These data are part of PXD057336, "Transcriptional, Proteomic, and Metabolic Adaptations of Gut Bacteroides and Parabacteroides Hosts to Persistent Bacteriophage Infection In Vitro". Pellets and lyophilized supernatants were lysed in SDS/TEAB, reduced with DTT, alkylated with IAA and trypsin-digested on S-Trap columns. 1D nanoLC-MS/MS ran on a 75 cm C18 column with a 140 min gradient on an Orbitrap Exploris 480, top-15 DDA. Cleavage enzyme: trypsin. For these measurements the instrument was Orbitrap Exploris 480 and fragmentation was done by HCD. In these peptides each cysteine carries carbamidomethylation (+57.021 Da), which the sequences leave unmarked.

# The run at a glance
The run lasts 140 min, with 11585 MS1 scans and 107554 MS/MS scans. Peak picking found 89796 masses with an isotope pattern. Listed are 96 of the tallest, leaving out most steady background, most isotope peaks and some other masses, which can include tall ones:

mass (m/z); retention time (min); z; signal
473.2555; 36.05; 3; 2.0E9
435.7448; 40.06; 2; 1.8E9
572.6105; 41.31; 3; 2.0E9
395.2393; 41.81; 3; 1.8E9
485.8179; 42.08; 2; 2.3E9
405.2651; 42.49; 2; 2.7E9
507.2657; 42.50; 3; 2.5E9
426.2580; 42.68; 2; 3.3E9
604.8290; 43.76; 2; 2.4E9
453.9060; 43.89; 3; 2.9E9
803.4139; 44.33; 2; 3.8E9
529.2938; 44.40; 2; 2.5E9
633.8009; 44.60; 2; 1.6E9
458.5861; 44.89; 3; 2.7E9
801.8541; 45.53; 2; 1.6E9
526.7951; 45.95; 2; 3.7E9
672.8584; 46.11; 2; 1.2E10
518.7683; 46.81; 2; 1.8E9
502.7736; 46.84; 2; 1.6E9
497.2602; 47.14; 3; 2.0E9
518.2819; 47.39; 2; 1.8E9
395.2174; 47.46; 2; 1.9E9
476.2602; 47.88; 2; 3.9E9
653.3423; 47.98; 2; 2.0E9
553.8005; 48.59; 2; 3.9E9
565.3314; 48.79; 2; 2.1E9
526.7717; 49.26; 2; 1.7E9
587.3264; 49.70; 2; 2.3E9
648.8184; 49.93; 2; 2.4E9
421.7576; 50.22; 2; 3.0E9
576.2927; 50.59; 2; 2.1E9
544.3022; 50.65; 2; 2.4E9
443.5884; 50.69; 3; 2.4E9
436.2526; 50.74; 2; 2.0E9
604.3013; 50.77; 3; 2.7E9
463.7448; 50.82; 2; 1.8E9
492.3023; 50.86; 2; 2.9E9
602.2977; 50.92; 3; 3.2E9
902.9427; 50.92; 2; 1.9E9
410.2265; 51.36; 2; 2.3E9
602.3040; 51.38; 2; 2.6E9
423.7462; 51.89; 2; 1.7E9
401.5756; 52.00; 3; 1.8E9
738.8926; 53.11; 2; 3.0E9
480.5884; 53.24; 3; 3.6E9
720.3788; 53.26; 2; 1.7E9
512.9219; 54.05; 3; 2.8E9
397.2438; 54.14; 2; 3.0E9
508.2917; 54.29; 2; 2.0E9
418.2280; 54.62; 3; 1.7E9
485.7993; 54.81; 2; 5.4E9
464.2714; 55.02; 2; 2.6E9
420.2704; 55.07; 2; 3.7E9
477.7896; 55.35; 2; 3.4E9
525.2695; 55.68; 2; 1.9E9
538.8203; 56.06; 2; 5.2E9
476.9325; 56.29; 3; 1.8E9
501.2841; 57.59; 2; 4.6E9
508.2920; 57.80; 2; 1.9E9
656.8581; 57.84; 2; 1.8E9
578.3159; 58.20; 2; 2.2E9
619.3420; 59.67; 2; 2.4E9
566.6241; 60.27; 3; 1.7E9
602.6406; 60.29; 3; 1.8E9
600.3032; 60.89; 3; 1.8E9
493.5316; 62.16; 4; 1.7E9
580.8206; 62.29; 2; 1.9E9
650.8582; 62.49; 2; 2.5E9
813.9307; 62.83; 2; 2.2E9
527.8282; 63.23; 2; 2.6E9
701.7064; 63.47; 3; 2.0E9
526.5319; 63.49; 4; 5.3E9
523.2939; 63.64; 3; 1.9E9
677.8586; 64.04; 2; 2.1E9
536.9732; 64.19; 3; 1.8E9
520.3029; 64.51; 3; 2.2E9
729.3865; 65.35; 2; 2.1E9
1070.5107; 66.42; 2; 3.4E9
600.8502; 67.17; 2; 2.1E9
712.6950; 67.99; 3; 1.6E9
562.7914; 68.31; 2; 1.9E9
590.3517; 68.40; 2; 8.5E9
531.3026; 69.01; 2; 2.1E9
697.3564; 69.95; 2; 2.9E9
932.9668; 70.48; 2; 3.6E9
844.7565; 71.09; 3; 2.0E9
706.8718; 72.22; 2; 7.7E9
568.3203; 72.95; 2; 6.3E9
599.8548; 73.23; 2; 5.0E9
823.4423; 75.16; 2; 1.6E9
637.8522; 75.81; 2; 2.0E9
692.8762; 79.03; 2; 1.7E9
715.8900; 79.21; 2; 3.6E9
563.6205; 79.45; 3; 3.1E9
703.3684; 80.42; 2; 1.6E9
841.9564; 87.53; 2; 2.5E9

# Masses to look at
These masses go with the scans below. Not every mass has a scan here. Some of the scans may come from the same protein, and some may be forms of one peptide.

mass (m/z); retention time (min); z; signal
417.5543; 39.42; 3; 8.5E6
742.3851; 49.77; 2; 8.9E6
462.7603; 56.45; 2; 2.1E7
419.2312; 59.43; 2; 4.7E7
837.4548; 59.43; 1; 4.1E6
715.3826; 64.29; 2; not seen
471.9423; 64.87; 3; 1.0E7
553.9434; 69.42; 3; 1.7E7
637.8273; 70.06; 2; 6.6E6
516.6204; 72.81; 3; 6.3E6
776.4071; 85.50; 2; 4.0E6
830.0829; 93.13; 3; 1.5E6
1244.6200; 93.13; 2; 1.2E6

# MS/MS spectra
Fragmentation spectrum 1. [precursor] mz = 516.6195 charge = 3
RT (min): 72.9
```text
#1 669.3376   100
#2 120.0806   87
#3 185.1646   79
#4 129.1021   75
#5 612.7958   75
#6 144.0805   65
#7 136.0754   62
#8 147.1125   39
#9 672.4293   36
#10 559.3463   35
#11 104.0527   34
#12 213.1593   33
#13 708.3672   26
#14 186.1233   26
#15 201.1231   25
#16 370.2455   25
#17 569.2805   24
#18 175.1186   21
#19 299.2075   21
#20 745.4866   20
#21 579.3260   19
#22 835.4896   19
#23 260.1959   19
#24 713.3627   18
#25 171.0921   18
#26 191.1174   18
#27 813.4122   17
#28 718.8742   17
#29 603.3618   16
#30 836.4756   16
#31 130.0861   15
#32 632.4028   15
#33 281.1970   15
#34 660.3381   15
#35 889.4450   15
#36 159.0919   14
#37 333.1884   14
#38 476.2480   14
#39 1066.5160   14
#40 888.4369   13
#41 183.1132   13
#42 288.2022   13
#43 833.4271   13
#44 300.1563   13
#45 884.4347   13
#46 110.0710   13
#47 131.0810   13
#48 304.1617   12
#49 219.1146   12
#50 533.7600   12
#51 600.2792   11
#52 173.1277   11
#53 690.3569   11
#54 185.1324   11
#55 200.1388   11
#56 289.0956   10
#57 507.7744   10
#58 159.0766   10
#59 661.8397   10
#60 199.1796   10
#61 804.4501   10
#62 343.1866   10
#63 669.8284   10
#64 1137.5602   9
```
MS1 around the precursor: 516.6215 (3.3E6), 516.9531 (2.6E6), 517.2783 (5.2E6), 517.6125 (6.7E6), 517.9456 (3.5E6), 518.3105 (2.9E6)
Match: MEKPNIYIGEIIK
Confidence: high
Protein: XRE family transcriptional regulator (DW712_06105, A0A414LG63, Bacteroides intestinalis)
Peaks accounted for: 104.0527 [immonium M], 129.1021 [y1-H2O], 130.0861 [y1-NH3], 136.0754 [immonium Y], 147.1125 [y1], 260.1959 [y2], 559.3463 [y5], 600.2792 [b5], 672.4293 [y6], 713.3627 [b6], 835.4896 [y7]
Looks chimeric with: LVLSADDKEFVGTR (3+), giving 175.1186 [y1], 213.1593 [b2], 333.1884 [y3], 579.3260 [y5], 708.3672 [y6], 1066.5160 [y9]

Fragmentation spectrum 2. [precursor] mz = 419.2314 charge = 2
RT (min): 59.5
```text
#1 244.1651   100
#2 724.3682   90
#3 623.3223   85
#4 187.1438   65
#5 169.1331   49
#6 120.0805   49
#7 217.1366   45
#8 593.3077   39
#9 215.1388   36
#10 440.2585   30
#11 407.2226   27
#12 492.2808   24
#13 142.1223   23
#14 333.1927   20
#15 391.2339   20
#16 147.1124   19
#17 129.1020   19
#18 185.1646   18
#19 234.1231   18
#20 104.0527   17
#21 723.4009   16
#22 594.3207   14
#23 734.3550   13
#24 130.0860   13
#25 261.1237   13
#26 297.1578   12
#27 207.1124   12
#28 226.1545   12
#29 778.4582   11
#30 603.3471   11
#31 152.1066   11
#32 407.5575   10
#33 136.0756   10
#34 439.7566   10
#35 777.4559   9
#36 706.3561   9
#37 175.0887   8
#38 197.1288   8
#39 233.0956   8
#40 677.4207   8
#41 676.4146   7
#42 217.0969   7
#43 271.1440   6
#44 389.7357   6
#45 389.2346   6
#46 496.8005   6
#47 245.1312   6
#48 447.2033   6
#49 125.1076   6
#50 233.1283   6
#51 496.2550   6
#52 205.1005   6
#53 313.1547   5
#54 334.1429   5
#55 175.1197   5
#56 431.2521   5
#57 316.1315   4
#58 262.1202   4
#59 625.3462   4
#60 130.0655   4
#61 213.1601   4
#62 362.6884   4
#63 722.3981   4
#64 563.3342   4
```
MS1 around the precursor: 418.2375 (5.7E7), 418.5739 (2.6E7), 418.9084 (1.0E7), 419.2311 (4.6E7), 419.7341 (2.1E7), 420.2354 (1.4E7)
Match: LTMTFPK
Confidence: very high
Protein: Periplasmic beta-glucosidase (DWX27_19860, A0AAQ0LPG1, Bacteroides intestinalis)
Peaks accounted for: 104.0527 [immonium M], 120.0805 [immonium F], 129.1020 [y1-H2O], 130.0860 [y1-NH3], 147.1124 [y1], 187.1438 [a2], 197.1288 [b2-H2O], 205.1005 [TM-CO internal], 215.1388 [b2], 226.1545 [y2-H2O], 233.0956 [TM internal], 244.1651 [y2], 316.1315 [TMT-H2O internal], 334.1429 [TMT internal], 362.6884 [y6^2], 391.2339 [y3], 492.2808 [y4], 623.3223 [y5], 706.3561 [y6-H2O], 724.3682 [y6]

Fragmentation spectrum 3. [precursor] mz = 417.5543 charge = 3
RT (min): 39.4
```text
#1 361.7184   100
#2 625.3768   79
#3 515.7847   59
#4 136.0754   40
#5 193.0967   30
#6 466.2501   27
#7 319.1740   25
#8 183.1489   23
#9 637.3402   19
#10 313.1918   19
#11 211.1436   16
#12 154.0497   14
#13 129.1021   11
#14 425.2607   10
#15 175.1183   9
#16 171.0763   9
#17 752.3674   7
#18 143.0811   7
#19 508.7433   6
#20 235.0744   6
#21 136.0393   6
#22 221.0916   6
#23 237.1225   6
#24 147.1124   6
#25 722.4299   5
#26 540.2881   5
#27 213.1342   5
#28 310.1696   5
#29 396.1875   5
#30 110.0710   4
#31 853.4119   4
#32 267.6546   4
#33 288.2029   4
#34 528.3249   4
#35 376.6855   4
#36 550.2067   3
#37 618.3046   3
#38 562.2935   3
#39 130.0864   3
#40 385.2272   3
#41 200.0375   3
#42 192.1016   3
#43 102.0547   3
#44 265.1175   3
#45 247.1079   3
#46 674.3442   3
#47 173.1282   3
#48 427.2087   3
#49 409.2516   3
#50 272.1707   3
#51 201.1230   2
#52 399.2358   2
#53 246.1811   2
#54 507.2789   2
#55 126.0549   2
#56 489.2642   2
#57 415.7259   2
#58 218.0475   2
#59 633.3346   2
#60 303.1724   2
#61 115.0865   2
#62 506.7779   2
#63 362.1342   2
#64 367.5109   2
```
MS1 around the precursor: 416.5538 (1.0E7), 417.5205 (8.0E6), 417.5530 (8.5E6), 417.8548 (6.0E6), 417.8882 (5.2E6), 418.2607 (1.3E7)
Match: GYVTREEGLAR
Confidence: very high
Protein: Periplasmic beta-glucosidase (DWX27_19860, A0AAQ0LPG1, Bacteroides intestinalis)
Peaks accounted for: 102.0547 [immonium E], 136.0754 [immonium Y], 175.1183 [y1], 193.0967 [a2], 221.0916 [b2], 399.2358 [y4-NH3], 415.7259 [y7^2], 466.2501 [y8^2], 506.7779 [y9-H2O^2], 507.2789 [y9-H2O^2 13C], 515.7847 [y9^2], 674.3442 [y6]
Looks chimeric with: SM(+15.99)YTDPDHLR (3+), giving 235.0744 [b2], 288.2029 [y2], 425.2607 [y3], 540.2881 [y4], 637.3402 [y5], 752.3674 [y6], 853.4119 [y7]

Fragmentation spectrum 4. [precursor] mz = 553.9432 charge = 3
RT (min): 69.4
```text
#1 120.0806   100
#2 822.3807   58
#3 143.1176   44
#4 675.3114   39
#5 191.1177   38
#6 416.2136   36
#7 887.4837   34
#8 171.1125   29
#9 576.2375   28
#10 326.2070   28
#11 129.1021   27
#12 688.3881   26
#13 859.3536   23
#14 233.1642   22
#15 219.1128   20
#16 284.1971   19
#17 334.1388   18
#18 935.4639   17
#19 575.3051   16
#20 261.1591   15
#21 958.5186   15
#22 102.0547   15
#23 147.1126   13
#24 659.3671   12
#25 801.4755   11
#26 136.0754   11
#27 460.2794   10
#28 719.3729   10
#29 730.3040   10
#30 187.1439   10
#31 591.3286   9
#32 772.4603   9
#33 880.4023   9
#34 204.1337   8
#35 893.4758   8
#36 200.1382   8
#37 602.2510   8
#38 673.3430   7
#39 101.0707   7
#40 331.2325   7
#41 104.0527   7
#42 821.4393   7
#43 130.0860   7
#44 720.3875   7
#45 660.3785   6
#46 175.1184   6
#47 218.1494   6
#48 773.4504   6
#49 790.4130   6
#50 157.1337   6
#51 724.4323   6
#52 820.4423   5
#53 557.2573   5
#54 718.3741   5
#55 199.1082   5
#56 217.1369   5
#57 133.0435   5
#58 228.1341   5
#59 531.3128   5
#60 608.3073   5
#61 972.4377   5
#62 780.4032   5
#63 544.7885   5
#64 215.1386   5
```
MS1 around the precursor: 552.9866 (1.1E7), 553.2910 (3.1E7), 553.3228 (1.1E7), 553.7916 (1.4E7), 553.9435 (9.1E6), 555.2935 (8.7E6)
Match: DNRTDQELLDEALK
Confidence: high
Protein: Periplasmic beta-glucosidase (DWX27_19860, A0AAQ0LPG1, Bacteroides intestinalis)
Peaks accounted for: 101.0707 [immonium Q], 102.0547 [immonium E], 129.1021 [y1-H2O], 130.0860 [y1-NH3], 147.1126 [y1], 331.2325 [y3], 460.2794 [y4], 575.3051 [y5], 602.2510 [b5], 688.3881 [y6], 730.3040 [b6], 801.4755 [y7], 859.3536 [b7], 972.4377 [b8]

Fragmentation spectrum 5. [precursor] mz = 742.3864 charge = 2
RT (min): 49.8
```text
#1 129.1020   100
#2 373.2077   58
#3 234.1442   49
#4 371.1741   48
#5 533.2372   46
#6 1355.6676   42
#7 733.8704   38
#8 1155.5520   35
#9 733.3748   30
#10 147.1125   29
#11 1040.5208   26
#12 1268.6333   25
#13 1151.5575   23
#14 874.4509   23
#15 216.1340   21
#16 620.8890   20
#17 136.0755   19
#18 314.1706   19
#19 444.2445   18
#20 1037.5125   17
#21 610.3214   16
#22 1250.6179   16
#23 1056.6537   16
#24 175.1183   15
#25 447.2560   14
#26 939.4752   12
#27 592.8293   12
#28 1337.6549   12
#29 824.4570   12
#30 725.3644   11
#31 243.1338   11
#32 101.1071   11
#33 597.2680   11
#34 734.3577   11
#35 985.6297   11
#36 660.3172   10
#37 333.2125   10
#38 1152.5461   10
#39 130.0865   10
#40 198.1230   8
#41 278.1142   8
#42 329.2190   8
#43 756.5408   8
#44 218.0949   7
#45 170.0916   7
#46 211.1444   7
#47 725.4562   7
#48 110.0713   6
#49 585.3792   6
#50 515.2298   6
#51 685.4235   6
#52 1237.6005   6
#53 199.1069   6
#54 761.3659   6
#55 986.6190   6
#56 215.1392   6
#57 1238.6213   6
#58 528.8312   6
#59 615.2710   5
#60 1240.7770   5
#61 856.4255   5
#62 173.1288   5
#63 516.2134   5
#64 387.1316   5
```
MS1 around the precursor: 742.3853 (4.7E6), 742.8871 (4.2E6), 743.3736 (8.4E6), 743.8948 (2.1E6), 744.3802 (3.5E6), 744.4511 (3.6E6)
Match: KSIDTDTLYNVSK
Confidence: very high
Protein: XRE family transcriptional regulator (DW712_06105, A0A414LG63, Bacteroides intestinalis)
Peaks accounted for: 101.1071 [a1], 129.1020 [y1-H2O], 130.0865 [y1-NH3], 136.0755 [immonium Y], 147.1125 [y1], 198.1230 [b2-H2O], 199.1069 [b2-NH3], 215.1392 [TL internal], 216.1340 [b2], 234.1442 [y2], 278.1142 [YN internal], 329.2190 [b3], 333.2125 [y3], 444.2445 [b4], 447.2560 [y4], 610.3214 [y5], 660.3172 [b6], 733.3748 [parent-H2O^2], 733.8704 [parent-NH3^2], 761.3659 [b7], 824.4570 [y7], 874.4509 [b8], 939.4752 [y8], 1037.5125 [b9], 1040.5208 [y9], 1151.5575 [b10], 1155.5520 [y10], 1250.6179 [b11], 1268.6333 [y11], 1337.6549 [b12], 1355.6676 [y12]
Looks chimeric with: LEALANDKVILKR (2+), giving 175.1183 [y1], 243.1338 [b2], 314.1706 [b3], 756.5408 [y6], 1056.6537 [y9], 1240.7770 [y11]

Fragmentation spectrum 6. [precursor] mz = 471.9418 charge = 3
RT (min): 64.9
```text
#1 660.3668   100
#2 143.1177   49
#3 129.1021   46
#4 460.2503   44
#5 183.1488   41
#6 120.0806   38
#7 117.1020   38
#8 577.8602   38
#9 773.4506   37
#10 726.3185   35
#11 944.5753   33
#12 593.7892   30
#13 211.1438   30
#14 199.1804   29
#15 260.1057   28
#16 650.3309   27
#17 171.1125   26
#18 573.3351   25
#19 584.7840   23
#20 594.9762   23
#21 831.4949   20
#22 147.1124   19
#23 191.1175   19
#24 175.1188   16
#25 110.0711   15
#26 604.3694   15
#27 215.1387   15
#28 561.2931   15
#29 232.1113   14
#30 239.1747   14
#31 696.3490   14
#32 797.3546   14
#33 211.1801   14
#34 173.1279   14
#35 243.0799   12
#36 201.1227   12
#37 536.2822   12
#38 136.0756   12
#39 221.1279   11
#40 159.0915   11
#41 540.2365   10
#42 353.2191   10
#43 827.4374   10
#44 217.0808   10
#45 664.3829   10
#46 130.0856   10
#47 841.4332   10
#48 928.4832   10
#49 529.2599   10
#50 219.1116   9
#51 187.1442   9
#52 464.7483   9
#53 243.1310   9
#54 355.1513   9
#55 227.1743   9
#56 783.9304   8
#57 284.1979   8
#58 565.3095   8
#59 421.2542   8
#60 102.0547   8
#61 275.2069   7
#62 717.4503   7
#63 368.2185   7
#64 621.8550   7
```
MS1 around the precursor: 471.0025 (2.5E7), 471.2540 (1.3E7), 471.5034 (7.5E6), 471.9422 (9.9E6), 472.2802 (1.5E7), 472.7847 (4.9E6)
Match: VCPIINIDTLKK
Confidence: very high
Protein: Virginiamycin A acetyltransferase (vat_2, A0A6N2TFG3, Bacteroides intestinalis)
Peaks accounted for: 129.1021 [y1-H2O], 130.0856 [y1-NH3], 147.1124 [y1], 232.1113 [a2], 260.1057 [b2], 275.2069 [y2], 577.8602 [y10^2], 604.3694 [y5], 717.4503 [y6], 831.4949 [y7], 944.5753 [y8]
Looks chimeric with: LLEETYKDFVR (3+), giving 175.1188 [y1], 227.1743 [b2], 421.2542 [y3], 536.2822 [y4], 827.4374 [y6], 928.4832 [y7]

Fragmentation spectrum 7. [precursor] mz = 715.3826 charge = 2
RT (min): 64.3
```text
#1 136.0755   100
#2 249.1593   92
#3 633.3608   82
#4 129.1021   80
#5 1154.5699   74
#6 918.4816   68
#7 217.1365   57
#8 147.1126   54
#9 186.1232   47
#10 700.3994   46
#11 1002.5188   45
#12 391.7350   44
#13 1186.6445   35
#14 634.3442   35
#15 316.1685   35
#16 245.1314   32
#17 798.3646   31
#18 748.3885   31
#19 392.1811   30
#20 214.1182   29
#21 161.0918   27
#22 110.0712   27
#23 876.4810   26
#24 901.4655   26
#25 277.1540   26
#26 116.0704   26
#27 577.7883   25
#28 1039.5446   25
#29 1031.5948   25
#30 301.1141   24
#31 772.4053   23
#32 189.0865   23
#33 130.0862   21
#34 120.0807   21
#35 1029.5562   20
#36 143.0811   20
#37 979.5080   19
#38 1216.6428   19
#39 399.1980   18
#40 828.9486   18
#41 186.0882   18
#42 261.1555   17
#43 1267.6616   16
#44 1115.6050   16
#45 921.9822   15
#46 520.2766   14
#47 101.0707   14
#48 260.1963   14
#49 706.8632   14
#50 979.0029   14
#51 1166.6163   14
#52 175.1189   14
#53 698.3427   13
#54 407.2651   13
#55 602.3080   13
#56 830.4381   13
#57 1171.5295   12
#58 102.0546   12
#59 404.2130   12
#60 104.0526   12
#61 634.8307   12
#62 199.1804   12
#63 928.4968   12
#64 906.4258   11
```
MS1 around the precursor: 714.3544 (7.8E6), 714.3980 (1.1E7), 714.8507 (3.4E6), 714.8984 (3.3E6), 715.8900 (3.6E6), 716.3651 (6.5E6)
Match: NVGQIPLFYNHK
Confidence: high
Protein: Periplasmic beta-glucosidase (DWX27_19860, A0AAQ0LPG1, Bacteroides intestinalis)
Peaks accounted for: 101.0707 [immonium Q], 110.0712 [immonium H], 120.0807 [immonium F], 129.1021 [y1-H2O], 130.0862 [y1-NH3], 136.0755 [immonium Y], 147.1126 [y1], 186.1232 [a2], 214.1182 [b2], 399.1980 [b4], 706.8632 [parent-NH3^2], 918.4816 [y7], 1216.6428 [y10]
Looks chimeric with: YIDYKDPEFLK (2+), giving 260.1963 [y2], 277.1540 [b2], 392.1811 [b3], 407.2651 [y3], 633.3608 [y5], 748.3885 [y6], 798.3646 [b6], 876.4810 [y7], 1039.5446 [y8], 1154.5699 [y9], 1171.5295 [b9], 1267.6616 [y10]

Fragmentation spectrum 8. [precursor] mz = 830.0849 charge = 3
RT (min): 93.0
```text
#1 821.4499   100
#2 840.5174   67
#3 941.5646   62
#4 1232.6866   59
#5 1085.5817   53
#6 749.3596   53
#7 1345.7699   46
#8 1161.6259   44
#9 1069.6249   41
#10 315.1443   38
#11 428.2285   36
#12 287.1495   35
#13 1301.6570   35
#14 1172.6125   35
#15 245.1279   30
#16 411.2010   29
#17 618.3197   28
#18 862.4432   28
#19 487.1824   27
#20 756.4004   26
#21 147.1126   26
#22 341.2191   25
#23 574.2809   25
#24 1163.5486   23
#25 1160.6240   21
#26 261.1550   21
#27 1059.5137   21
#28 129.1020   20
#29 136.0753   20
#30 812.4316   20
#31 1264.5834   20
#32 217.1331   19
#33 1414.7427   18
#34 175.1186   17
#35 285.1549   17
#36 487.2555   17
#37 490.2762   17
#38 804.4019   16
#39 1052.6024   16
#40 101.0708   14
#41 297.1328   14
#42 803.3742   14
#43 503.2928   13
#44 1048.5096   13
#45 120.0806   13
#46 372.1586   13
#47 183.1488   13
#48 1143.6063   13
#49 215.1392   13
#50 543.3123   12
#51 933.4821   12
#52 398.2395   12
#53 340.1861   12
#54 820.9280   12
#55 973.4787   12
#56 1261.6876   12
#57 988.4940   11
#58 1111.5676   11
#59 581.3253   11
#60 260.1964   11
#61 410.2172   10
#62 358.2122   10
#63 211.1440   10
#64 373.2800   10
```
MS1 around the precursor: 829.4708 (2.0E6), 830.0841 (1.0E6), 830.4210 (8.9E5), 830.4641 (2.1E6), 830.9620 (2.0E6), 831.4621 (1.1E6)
Match: LTLTNPGNTAQLTDDALMDTVQR
Confidence: very high
Protein: Periplasmic beta-glucosidase (DWX27_19860, A0AAQ0LPG1, Bacteroides intestinalis)
Peaks accounted for: 101.0708 [immonium Q], 175.1186 [y1], 215.1392 [b2], 503.2928 [y4], 543.3123 [b5], 618.3197 [y5], 749.3596 [y6], 862.4432 [y7], 933.4821 [y8], 1048.5096 [y9], 1111.5676 [b11], 1264.5834 [y11]
Looks chimeric with: QWLYQTPEQILIK (2+), giving 147.1126 [y1], 260.1964 [y2], 315.1443 [b2], 373.2800 [y3], 428.2285 [b3], 840.5174 [y7], 941.5646 [y8], 1069.6249 [y9], 1232.6866 [y10], 1345.7699 [y11]

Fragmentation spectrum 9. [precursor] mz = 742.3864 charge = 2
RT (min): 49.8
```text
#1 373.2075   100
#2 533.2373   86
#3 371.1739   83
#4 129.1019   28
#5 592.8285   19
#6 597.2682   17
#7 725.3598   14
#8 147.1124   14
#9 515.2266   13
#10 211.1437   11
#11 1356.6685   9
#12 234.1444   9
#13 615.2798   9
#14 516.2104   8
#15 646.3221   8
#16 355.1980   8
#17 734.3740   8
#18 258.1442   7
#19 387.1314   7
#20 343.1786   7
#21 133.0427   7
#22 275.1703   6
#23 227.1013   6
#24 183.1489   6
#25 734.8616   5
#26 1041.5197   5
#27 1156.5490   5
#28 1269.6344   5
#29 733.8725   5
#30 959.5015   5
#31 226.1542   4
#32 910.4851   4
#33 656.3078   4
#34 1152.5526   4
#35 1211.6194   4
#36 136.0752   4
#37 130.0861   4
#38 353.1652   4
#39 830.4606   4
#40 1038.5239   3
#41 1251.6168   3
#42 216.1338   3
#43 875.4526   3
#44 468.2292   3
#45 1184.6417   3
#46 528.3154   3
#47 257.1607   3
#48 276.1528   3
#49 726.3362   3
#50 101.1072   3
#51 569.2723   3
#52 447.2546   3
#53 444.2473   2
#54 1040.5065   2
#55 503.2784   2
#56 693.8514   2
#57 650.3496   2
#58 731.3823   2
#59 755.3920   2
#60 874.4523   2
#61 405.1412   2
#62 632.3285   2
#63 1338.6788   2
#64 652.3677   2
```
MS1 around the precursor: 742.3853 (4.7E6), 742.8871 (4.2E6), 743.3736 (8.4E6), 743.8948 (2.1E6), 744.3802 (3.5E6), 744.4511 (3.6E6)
Same precursor as scan 5 and at about the same time. Recurring here: that scan's b2, b4, b8, y1, y2 and y4.
Match: KSIDTDTLYNVSK
Confidence: high
Protein: XRE family transcriptional regulator (DW712_06105, A0A414LG63, Bacteroides intestinalis)
Peaks accounted for: 101.1072 [a1], 129.1019 [y1-H2O], 130.0861 [y1-NH3], 136.0752 [immonium Y], 147.1124 [y1], 216.1338 [b2], 234.1444 [y2], 444.2473 [b4], 447.2546 [y4], 569.2723 [y10-H2O^2], 733.8725 [parent-NH3^2], 734.3740 [parent-NH3^2 13C], 874.4523 [b8], 1251.6168 [y11-NH3]

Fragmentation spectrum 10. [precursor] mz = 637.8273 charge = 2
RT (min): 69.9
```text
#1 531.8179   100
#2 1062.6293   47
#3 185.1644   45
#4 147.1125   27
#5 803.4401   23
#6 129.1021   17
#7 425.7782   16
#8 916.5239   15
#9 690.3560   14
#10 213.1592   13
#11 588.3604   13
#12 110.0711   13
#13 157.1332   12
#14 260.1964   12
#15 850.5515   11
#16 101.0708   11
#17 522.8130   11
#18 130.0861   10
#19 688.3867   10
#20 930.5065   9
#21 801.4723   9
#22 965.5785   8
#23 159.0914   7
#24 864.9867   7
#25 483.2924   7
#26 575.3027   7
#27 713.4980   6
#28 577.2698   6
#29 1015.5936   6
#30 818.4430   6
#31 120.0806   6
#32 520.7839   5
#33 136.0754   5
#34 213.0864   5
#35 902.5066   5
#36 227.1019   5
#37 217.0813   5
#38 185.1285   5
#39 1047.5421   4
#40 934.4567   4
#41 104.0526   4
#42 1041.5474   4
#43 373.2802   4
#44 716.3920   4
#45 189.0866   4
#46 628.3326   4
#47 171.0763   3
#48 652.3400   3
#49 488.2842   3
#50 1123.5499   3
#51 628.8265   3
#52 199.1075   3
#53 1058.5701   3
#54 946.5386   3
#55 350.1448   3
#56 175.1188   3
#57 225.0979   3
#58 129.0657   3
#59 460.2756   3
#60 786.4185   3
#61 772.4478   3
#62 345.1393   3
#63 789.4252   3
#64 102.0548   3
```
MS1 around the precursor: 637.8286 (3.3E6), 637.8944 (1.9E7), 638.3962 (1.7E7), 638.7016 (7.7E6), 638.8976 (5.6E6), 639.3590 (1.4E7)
Relative to scan 4, this peptide measures about 385.17 Da lighter. Recurring here: scan 4's y1, y4, y5, y6 and y7. Moved by the same mass: scan 4's b5 to 217.0813 (b2 here), b6 to 345.1393 (b3 here).
Match: TDQELLDEALK
Confidence: very high
Protein: Periplasmic beta-glucosidase (DWX27_19860, A0AAQ0LPG1, Bacteroides intestinalis)
Peaks accounted for: 101.0708 [immonium Q], 102.0548 [immonium E], 129.1021 [y1-H2O], 130.0861 [y1-NH3], 147.1125 [y1], 189.0866 [a2], 217.0813 [b2], 260.1964 [y2], 345.1393 [b3], 460.2756 [y4], 520.7839 [y9-H2O^2], 575.3027 [y5], 628.8265 [parent-H2O^2], 688.3867 [y6], 801.4723 [y7], 930.5065 [y8], 1041.5474 [y9-NH3], 1058.5701 [y9]
Looks chimeric with: VLPDHNLLLIK (2+), giving 213.1592 [b2], 373.2802 [y3], 789.4252 [b7], 850.5515 [y7], 902.5066 [b8], 965.5785 [y8], 1015.5936 [b9], 1062.6293 [y9]

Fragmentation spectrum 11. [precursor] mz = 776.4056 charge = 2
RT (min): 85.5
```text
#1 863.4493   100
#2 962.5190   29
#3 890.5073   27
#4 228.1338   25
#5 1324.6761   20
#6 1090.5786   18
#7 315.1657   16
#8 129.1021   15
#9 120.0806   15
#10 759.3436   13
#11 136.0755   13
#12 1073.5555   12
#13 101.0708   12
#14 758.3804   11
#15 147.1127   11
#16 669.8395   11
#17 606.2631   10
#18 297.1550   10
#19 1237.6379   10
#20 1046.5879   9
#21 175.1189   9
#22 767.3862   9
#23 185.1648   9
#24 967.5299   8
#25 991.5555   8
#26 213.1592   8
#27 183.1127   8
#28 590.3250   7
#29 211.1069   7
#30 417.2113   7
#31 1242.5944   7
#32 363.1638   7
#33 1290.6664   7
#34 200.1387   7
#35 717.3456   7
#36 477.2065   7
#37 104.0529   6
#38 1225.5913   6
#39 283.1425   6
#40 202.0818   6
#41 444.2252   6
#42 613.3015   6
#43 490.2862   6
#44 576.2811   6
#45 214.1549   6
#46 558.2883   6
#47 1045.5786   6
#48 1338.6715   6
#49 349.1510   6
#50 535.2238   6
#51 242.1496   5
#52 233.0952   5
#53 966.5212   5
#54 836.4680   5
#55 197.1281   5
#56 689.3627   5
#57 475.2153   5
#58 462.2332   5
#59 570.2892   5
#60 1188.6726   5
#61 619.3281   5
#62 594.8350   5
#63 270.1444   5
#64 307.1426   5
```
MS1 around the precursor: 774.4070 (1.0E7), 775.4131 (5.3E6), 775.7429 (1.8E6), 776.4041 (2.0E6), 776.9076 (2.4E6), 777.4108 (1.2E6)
Match: INSFQVPFETIEK
Confidence: very high
Protein: Virginiamycin A acetyltransferase (vat_2, A0A6N2TFG3, Bacteroides intestinalis)
Peaks accounted for: 101.0708 [immonium Q], 120.0806 [immonium F], 129.1021 [y1-H2O], 147.1127 [y1], 197.1281 [VP internal], 200.1387 [a2], 202.0818 [NS internal], 211.1069 [b2-NH3], 228.1338 [b2], 297.1550 [b3-H2O], 315.1657 [b3], 349.1510 [NSF internal], 363.1638 [SFQ internal], 444.2252 [b4-H2O], 462.2332 [b4], 475.2153 [PFET internal], 477.2065 [NSFQ internal], 490.2862 [y4], 619.3281 [y5], 689.3627 [b6], 717.3456 [PFETIE internal], 863.4493 [y7], 962.5190 [y8], 1073.5555 [y9-NH3], 1090.5786 [y9], 1237.6379 [y10], 1324.6761 [y11]

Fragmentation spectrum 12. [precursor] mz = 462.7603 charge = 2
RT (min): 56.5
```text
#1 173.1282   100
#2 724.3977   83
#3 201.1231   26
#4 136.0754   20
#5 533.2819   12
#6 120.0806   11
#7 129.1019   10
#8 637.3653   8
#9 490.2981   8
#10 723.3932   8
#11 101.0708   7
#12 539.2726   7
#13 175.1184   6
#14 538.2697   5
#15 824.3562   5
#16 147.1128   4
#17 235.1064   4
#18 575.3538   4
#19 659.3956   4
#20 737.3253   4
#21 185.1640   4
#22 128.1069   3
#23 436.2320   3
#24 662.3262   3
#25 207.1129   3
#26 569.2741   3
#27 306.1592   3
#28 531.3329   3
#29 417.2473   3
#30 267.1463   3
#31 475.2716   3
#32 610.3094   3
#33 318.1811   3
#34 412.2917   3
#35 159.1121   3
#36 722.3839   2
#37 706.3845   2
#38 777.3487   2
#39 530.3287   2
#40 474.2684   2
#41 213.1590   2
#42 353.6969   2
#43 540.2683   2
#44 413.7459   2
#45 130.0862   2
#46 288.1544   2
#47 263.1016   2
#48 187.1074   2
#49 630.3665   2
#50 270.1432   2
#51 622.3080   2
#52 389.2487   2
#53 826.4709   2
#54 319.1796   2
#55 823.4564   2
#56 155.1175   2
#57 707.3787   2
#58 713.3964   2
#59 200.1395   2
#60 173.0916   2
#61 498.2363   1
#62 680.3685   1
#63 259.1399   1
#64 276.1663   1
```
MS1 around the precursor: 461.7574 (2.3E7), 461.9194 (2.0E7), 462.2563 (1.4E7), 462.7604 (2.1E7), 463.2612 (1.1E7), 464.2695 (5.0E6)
Match: TVSFTITR
Confidence: very high
Protein: Periplasmic beta-glucosidase (DWX27_19860, A0AAQ0LPG1, Bacteroides intestinalis)
Peaks accounted for: 120.0806 [immonium F], 159.1121 [VS-CO internal], 173.1282 [a2], 175.1184 [y1], 187.1074 [VS internal], 201.1231 [b2], 207.1129 [SF-CO internal], 235.1064 [SF internal], 259.1399 [y2-NH3], 270.1432 [b3-H2O], 276.1663 [y2], 288.1544 [b3], 353.6969 [y6-H2O^2], 389.2487 [y3], 490.2981 [y4], 637.3653 [y5], 706.3845 [y6-H2O], 724.3977 [y6]

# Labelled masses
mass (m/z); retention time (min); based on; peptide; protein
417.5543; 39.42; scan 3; GYVTREEGLAR; Periplasmic beta-glucosidase (A0AAQ0LPG1)
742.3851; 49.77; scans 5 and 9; KSIDTDTLYNVSK; XRE family transcriptional regulator (A0A414LG63)
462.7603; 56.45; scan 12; TVSFTITR; Periplasmic beta-glucosidase (A0AAQ0LPG1)
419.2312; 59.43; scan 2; LTMTFPK; Periplasmic beta-glucosidase (A0AAQ0LPG1)
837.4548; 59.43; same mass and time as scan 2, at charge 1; LTMTFPK; Periplasmic beta-glucosidase (A0AAQ0LPG1)
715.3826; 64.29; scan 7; NVGQIPLFYNHK; Periplasmic beta-glucosidase (A0AAQ0LPG1)
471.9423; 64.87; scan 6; VCPIINIDTLKK; Virginiamycin A acetyltransferase (A0A6N2TFG3)
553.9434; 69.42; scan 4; DNRTDQELLDEALK; Periplasmic beta-glucosidase (A0AAQ0LPG1)
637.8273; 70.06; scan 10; TDQELLDEALK; Periplasmic beta-glucosidase (A0AAQ0LPG1)
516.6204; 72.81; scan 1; MEKPNIYIGEIIK; XRE family transcriptional regulator (A0A414LG63)
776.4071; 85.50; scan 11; INSFQVPFETIEK; Virginiamycin A acetyltransferase (A0A6N2TFG3)
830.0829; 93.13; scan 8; LTLTNPGNTAQLTDDALMDTVQR; Periplasmic beta-glucosidase (A0AAQ0LPG1)
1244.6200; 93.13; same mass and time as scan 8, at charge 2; LTLTNPGNTAQLTDDALMDTVQR; Periplasmic beta-glucosidase (A0AAQ0LPG1)

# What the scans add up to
- Scans 1, 5 and 9: 2 peptides of XRE family transcriptional regulator (DW712_06105, A0A414LG63, Bacteroides intestinalis). These scans cover residues 3-15 and 46-58 of its 116 residues.
- Scans 2, 3, 4, 7, 8, 10 and 12: 7 peptides of Periplasmic beta-glucosidase (DWX27_19860, A0AAQ0LPG1, Bacteroides intestinalis). These scans cover residues 485-498, 596-614, 722-729, 764-786 and 840-850 of its 1189 residues.
- Scans 6 and 11: 2 peptides of Virginiamycin A acetyltransferase (vat_2, A0A6N2TFG3, Bacteroides intestinalis). These scans cover residues 53-64 and 319-331 of its 597 residues.